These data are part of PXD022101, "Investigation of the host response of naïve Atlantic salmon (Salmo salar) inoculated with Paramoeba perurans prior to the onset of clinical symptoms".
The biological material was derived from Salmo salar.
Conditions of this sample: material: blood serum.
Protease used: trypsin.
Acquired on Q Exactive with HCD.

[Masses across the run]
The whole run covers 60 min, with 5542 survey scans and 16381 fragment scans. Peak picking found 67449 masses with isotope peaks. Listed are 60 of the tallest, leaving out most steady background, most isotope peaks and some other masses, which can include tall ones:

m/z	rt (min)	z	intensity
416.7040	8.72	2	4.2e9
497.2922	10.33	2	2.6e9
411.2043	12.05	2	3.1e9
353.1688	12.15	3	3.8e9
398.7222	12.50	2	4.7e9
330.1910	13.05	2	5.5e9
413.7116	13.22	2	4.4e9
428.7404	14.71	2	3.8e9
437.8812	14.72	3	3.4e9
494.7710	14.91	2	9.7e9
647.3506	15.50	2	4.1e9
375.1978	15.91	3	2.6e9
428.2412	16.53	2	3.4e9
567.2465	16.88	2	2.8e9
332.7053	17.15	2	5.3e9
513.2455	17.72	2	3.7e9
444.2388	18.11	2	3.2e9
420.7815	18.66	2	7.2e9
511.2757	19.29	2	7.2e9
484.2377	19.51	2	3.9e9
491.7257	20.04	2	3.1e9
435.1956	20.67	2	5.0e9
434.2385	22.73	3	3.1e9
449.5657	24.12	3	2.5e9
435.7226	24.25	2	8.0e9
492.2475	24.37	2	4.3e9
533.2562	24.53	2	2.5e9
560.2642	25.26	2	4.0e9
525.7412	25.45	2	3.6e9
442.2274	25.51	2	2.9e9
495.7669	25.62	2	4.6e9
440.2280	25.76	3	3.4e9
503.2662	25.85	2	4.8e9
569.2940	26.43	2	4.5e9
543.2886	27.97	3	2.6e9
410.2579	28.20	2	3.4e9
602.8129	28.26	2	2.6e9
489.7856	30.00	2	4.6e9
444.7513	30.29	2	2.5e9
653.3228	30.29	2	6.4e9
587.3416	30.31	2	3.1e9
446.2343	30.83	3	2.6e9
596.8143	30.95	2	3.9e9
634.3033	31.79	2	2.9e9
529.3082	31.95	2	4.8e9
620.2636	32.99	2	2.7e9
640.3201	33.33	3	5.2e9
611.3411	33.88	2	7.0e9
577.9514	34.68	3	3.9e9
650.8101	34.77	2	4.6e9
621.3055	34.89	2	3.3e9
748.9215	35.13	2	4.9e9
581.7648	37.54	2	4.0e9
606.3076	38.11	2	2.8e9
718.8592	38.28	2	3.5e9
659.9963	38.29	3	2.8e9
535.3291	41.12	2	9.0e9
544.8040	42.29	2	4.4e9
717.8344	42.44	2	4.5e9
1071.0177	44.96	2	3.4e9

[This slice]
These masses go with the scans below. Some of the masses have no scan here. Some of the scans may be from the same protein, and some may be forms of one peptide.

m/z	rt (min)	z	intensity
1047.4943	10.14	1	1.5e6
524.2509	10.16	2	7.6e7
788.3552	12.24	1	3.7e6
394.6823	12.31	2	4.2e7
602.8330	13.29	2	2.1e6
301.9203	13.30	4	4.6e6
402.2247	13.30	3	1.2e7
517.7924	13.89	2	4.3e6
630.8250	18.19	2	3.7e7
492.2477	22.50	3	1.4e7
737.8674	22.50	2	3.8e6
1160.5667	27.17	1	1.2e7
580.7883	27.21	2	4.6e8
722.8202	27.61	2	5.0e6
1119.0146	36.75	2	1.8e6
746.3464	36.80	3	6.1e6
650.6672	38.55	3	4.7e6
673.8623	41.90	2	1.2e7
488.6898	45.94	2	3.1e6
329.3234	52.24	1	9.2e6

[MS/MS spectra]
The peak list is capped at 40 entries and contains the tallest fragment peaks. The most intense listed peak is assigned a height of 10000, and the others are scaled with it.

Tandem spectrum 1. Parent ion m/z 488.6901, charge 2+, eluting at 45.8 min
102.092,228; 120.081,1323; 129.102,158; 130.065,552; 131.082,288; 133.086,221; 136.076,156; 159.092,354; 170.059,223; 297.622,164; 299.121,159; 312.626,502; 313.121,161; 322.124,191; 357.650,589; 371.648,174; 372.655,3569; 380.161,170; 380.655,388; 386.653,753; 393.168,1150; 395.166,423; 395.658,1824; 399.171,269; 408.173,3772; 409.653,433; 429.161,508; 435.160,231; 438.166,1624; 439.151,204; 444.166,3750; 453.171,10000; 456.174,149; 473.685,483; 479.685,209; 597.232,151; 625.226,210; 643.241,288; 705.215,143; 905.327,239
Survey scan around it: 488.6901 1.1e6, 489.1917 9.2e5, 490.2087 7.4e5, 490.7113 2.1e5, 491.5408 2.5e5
Assignment: no reliable match

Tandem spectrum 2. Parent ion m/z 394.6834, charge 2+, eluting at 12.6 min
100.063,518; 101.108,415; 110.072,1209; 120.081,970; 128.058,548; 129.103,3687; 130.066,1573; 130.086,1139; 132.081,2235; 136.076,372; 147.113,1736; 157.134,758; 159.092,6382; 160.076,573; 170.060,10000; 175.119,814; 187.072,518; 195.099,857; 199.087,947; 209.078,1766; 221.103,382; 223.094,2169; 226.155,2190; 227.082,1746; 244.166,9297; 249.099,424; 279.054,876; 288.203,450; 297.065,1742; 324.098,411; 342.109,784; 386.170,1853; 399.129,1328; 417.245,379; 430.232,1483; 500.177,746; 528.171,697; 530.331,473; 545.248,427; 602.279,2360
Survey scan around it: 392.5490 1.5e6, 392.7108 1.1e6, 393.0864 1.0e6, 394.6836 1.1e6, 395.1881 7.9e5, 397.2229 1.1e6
Assignment: WGDGEPK
Reliability: firm
From: Mannose-binding protein C (MBL2, B5XEZ1)
Matched peaks: imm K (101.108); y1-H2O (129.103); y1-NH3 (130.086); y1 (147.113); imm W (159.092); y2-H2O (226.155); y2 (244.166); precursor-NH3^2 (386.170); y4 (430.232); y6 (602.279)

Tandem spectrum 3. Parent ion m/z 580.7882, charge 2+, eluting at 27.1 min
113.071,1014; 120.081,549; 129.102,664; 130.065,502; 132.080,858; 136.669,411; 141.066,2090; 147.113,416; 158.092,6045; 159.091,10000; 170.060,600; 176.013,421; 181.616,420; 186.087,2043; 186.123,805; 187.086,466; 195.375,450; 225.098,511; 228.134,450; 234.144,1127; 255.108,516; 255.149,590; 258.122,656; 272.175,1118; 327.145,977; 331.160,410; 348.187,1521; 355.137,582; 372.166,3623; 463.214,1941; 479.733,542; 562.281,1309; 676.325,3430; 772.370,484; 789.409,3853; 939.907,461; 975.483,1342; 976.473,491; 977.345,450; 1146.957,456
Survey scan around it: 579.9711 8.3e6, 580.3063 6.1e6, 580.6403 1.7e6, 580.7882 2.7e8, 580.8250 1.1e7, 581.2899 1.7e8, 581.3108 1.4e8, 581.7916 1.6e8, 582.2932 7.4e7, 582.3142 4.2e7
Assignment: NAWLNVDNSK
Reliability: firm
From: Mannose-binding protein C (MBL2, B5XEZ1)
Matched peaks: y1-H2O (129.102); y1 (147.113); a2 (158.092); imm W (159.091); b2 (186.087); internal-LN (228.134); y2 (234.144); internal-AW (258.122); y3-NH3 (331.160); y3 (348.187); b3-NH3 (355.137); b3 (372.166); y4 (463.214); y8-NH3^2 (479.733); y5 (562.281); y6 (676.325); y7 (789.409); y8 (975.483)

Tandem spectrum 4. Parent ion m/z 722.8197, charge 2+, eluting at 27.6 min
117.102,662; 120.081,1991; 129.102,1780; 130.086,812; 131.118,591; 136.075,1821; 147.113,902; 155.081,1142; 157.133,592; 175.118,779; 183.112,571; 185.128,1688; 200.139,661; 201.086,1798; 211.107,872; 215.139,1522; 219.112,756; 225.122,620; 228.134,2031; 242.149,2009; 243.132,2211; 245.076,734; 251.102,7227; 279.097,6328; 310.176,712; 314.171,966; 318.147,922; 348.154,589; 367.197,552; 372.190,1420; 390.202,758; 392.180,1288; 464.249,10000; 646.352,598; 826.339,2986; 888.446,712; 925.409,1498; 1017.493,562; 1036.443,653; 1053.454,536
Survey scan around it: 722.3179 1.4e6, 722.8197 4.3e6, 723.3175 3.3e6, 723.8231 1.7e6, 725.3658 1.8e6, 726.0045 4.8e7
Assignment: DYIQVSC[Carbamidomethyl]DPGYK
Reliability: good
From: a variant or close relative of complement subcomponent C1r (c1r, A0ABM3DC40)
Matched peaks: y1-H2O (129.102); y1-NH3 (130.086); imm Y (136.075); y1 (147.113); internal-PG (155.081); internal-QV-CO (200.139); internal-QV (228.134); internal-IQ (242.149); a2 (251.102); b2 (279.097); y2 (310.176); internal-PGY (318.147); y3 (367.197); b3 (392.180); y4 (464.249); y7 (826.339); y8 (925.409); y9-NH3 (1036.443)
Likely co-fragmented peptide: IAELENQLQETR (2+), giving y1 (175.118); b2 (185.128); b3 (314.171); y5 (646.352); y7 (888.446); y8 (1017.493)

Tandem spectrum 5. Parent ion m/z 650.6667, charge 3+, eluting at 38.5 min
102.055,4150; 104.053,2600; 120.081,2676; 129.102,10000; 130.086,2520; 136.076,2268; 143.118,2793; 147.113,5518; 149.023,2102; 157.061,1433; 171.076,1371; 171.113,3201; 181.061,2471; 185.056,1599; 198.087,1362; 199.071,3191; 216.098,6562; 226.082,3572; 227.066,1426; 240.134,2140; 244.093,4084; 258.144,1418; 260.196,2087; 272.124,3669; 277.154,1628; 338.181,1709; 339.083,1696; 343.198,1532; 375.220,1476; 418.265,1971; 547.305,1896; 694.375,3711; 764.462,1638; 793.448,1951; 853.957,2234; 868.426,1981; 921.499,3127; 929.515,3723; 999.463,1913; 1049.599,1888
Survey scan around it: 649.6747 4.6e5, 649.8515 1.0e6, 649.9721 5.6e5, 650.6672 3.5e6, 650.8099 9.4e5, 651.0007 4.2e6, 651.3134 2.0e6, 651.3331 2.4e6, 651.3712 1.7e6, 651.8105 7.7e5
Assignment: NEEENTALKQVFEGTLK
Reliability: firm
From: Mannose-binding protein C (MBL2, B5XEZ1)
Matched peaks: imm E (102.055); imm F (120.081); y1-H2O (129.102); y1-NH3 (130.086); y1 (147.113); a2 (216.098); b2-H2O (226.082); b2-NH3 (227.066); b2 (244.093); y2 (260.196); y4 (418.265); y5 (547.305); y6 (694.375); y7 (793.448); y15^2 (853.957); y8 (921.499); y9 (1049.599)

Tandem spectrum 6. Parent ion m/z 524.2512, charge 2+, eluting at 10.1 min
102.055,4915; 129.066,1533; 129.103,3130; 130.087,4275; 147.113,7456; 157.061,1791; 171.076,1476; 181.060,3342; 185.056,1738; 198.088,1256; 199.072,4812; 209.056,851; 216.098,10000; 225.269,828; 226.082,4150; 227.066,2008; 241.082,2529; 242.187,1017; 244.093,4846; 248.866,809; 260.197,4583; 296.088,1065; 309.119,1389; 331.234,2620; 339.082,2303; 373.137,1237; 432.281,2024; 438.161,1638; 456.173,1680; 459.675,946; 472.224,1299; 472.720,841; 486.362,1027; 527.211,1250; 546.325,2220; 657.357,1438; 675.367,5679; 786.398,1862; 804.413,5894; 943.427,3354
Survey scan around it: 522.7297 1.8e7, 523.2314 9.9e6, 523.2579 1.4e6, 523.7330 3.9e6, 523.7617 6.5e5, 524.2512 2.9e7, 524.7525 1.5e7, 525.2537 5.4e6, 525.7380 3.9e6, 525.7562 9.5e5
Against scan 5, this peptide measures about 902.49 Da lighter. Shared peaks include scan 5's b2, y1 and y2.
Assignment: NEEENTALK
Reliability: firm
From: Mannose-binding protein C (MBL2, B5XEZ1)
Matched peaks: imm E (102.055); y1-H2O (129.103); y1-NH3 (130.087); y1 (147.113); a2 (216.098); b2-H2O (226.082); b2-NH3 (227.066); y2-H2O (242.187); b2 (244.093); y2 (260.197); y3 (331.234); b3 (373.137); y4 (432.281); y5 (546.325); y6-H2O (657.357); y6 (675.367); y7-H2O (786.398); y7 (804.413)

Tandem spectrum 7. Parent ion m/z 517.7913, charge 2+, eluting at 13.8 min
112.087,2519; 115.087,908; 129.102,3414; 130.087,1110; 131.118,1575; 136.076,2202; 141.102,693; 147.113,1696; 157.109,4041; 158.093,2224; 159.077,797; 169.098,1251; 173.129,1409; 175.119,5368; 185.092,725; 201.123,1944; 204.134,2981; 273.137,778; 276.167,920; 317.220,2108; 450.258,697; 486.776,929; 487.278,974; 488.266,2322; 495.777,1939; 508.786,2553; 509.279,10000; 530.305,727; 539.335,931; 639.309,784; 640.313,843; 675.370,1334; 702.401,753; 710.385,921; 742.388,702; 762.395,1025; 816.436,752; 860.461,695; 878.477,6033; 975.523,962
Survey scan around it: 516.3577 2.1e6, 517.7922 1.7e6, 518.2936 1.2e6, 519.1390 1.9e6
Assignment: RPALTYGTR
Reliability: firm
From: Cytosolic non-specific dipeptidase (LOC106605538, A0A1S3RX09)
Matched peaks: imm R-NH3 (112.087); imm Y (136.076); internal-PA-CO (141.102); y1-H2O (157.109); y1-NH3 (158.093); internal-GT (159.077); internal-PA (169.098); y1 (175.119); y2 (276.167); precursor-H2O^2 (508.786); precursor-NH3^2 (509.279); b5 (539.335); b6 (702.401); y6 (710.385); b7-NH3 (742.388); b8 (860.461); y8 (878.477)

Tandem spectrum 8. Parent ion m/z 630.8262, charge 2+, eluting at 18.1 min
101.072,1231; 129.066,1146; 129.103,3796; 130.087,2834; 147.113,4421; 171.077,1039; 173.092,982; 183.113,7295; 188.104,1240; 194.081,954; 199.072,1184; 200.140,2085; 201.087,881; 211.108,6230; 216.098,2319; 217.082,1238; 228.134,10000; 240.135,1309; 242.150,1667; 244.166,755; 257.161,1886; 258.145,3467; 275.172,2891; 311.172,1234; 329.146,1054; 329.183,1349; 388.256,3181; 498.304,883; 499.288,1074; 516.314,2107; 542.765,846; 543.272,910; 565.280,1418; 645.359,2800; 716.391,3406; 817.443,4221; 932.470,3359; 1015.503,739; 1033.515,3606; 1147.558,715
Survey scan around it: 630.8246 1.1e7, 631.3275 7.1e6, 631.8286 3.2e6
Assignment: LNTDTAEQLQK
Reliability: firm
From: Olfactomedin-4 (LOC106573648, A0A1S3MMF4)
Matched peaks: imm Q (101.072); y1-H2O (129.103); y1-NH3 (130.087); y1 (147.113); internal-TA (173.092); internal-NT-CO (188.104); internal-TD-H2O (199.072); a2 (200.140); internal-AE (201.087); b2-NH3 (211.108); internal-NT (216.098); internal-TD (217.082); b2 (228.134); internal-QL (242.150); y2-H2O (257.161); y2-NH3 (258.145); y2 (275.172); b3-H2O (311.172); internal-AEQ (329.146); b3 (329.183); y3 (388.256); y4-H2O (498.304); y4-NH3 (499.288); y4 (516.314); y10-H2O^2 (565.280); y5 (645.359); y6 (716.391); y7 (817.443); y8 (932.470); y9-H2O (1015.503); y9 (1033.515); y10 (1147.558)

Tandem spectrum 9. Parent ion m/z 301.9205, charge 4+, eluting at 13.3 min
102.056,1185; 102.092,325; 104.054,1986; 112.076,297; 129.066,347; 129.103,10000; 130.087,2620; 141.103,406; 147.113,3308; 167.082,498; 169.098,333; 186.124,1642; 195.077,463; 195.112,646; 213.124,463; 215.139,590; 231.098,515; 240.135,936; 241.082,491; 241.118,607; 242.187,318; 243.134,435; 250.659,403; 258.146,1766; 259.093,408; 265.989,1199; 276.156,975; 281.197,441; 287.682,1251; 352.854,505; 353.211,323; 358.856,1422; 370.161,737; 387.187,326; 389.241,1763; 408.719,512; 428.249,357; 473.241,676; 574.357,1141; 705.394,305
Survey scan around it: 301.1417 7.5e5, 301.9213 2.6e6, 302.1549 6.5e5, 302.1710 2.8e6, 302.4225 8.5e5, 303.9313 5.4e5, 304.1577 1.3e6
Assignment: LKEEMGKLEK
Reliability: firm
From: Olfactomedin-4 (LOC106573648, A0A1S3MMF4)
Matched peaks: imm E (102.056); imm M (104.054); y1-H2O (129.103); y1-NH3 (130.087); y1 (147.113); b2 (242.187); y4-NH3^2 (250.659); y2-H2O (258.146); y2 (276.156); y5^2 (287.682); internal-KEE (387.187); y3 (389.241); b7^2 (408.719); internal-GKLE (428.249); y8-H2O^2 (473.241); y5 (574.357); y6 (705.394)

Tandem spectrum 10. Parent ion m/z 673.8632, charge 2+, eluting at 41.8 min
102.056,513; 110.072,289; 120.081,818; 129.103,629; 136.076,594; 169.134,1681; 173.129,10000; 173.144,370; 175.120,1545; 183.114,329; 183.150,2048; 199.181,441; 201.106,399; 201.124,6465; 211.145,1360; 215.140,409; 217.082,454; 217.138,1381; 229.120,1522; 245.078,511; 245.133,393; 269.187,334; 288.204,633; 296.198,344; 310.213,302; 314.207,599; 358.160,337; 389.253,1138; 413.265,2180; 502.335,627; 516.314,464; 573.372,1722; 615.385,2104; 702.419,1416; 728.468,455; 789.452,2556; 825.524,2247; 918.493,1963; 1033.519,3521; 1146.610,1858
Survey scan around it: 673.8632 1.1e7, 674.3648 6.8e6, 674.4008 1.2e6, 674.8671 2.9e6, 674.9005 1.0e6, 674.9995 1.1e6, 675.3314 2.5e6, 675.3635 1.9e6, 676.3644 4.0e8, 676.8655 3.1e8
Assignment: SLLDESEALTLR
Reliability: firm
From: a variant or close relative of Coagulation factor IX (FA9, C0HAI5)
Matched peaks: imm E (102.056); a2 (173.129); y1 (175.120); b2-H2O (183.114); b2 (201.124); internal-LT (215.140); internal-ES (217.082); internal-LD (229.120); internal-DE (245.078); y2 (288.204); b3-H2O (296.198); b3 (314.207); internal-LDE (358.160); y3 (389.253); y4 (502.335); y5 (573.372); y6 (702.419); y7 (789.452); y8 (918.493); y9 (1033.519); y10 (1146.610)

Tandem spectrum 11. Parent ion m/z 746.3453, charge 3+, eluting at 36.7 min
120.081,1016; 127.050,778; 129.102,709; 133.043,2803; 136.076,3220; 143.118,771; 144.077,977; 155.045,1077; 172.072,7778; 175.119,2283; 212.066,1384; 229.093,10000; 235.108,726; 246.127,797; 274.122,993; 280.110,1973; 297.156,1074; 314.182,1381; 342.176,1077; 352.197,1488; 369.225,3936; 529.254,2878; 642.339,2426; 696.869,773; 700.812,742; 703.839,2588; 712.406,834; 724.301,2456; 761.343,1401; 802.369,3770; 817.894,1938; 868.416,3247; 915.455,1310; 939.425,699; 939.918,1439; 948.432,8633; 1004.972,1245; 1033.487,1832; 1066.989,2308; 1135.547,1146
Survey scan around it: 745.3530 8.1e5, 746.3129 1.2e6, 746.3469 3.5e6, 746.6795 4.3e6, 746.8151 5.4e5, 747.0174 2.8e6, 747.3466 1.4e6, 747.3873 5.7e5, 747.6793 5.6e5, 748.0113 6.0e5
Assignment: NGGIC[Carbamidomethyl]TIDRDGYLC[Carbamidomethyl]LC[Carbamidomethyl]PPR
Reliability: firm
From: Coagulation factor IX (FA9, C0HAI5)
Matched peaks: imm C(cam) (133.043); imm Y (136.076); a2 (144.077); b2-NH3 (155.045); b2 (172.072); y1 (175.119); b3-NH3 (212.066); b3 (229.093); internal-IC[Carbamidomethyl]-CO (246.127); internal-IC[Carbamidomethyl] (274.122); a4 (314.182); b4 (342.176); y3-NH3 (352.197); y3 (369.225); y4 (529.254); y5 (642.339); y11^2 (703.839); y12^2 (761.343); y6 (802.369); y13^2 (817.894); y14^2 (868.416); y7 (915.455); y15-H2O^2 (939.425); y15-NH3^2 (939.918); y15^2 (948.432); y16^2 (1004.972); y17^2 (1033.487); y9 (1135.547)

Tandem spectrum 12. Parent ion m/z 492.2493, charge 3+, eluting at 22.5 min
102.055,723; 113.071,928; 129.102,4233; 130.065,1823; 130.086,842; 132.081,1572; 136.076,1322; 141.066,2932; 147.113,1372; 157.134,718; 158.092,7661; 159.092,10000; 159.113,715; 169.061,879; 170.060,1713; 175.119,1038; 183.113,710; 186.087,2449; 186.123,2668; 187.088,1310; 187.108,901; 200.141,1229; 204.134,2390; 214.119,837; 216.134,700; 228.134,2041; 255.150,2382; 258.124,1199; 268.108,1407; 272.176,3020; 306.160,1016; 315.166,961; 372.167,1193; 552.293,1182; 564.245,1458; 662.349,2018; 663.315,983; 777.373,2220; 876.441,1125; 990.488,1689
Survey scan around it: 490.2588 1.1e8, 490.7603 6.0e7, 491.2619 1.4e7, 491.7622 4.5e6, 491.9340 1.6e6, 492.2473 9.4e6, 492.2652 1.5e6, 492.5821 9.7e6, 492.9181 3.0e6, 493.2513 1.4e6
Compared with scan 3, this peptide measures about 314.16 Da heavier. The peaks in common include that scan's b2, b3 and y1. Moved by the same mass: that scan's y3 to 662.349 (y6 here), y4 to 777.373 (y7 here), y5 to 876.441 (y8 here), y6 to 990.488 (y9 here).
Assignment: NAWLNVDNSKEGK
Reliability: firm
From: Mannose-binding protein C (MBL2, B5XEZ1)
Matched peaks: imm E (102.055); y1-H2O (129.102); y1-NH3 (130.086); y1 (147.113); a2 (158.092); imm W (159.092); b2-NH3 (169.061); b2 (186.087); y2-H2O (186.123); y2-NH3 (187.108); internal-LN-CO (200.141); y2 (204.134); internal-NV (214.119); internal-SK (216.134); internal-LN (228.134); internal-AW (258.124); y3-H2O (315.166); b3 (372.167); y10^2 (552.293); y6 (662.349); y7 (777.373); y8 (876.441); y9 (990.488)

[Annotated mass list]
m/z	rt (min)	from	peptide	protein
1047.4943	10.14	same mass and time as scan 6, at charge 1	NEEENTALK	MBL2
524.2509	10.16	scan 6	NEEENTALK	MBL2
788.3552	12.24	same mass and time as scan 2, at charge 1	WGDGEPK	MBL2
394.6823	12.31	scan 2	WGDGEPK	MBL2
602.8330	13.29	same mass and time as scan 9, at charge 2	LKEEMGKLEK	Olfactomedin-4 (A0A1S3MMF4)
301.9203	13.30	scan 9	LKEEMGKLEK	Olfactomedin-4 (A0A1S3MMF4)
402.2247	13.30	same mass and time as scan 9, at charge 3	LKEEMGKLEK	Olfactomedin-4 (A0A1S3MMF4)
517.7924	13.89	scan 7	RPALTYGTR	Cytosolic non-specific dipeptidase (A0A1S3RX09)
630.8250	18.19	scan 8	LNTDTAEQLQK	Olfactomedin-4 (A0A1S3MMF4)
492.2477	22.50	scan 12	NAWLNVDNSKEGK	MBL2
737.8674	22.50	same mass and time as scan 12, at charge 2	NAWLNVDNSKEGK	MBL2
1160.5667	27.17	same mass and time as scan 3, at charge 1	NAWLNVDNSK	MBL2
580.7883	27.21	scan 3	NAWLNVDNSK	MBL2
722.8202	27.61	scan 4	DYIQVSC[Carbamidomethyl]DPGYK	a variant or close relative of c1r
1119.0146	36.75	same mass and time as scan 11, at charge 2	NGGIC[Carbamidomethyl]TIDRDGYLC[Carbamidomethyl]LC[Carbamidomethyl]PPR	FA9
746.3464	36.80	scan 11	NGGIC[Carbamidomethyl]TIDRDGYLC[Carbamidomethyl]LC[Carbamidomethyl]PPR	FA9
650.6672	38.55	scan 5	NEEENTALKQVFEGTLK	MBL2
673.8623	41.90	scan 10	SLLDESEALTLR	a variant or close relative of FA9
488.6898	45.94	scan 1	not assigned	-
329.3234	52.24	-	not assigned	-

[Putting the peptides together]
- Scans 2, 3, 5, 6 and 12: 5 peptides of Mannose-binding protein C (MBL2, B5XEZ1). These scans cover residues 157-186 and 201-207 of its 240 residues.
- Scans 8 and 9: 2 peptides of Olfactomedin-4 (LOC106573648, A0A1S3MMF4). These scans cover residues 126-146 of its 461 residues.
- Scans 10 and 11: 2 peptides of Coagulation factor IX (FA9, C0HAI5) or of its close relatives.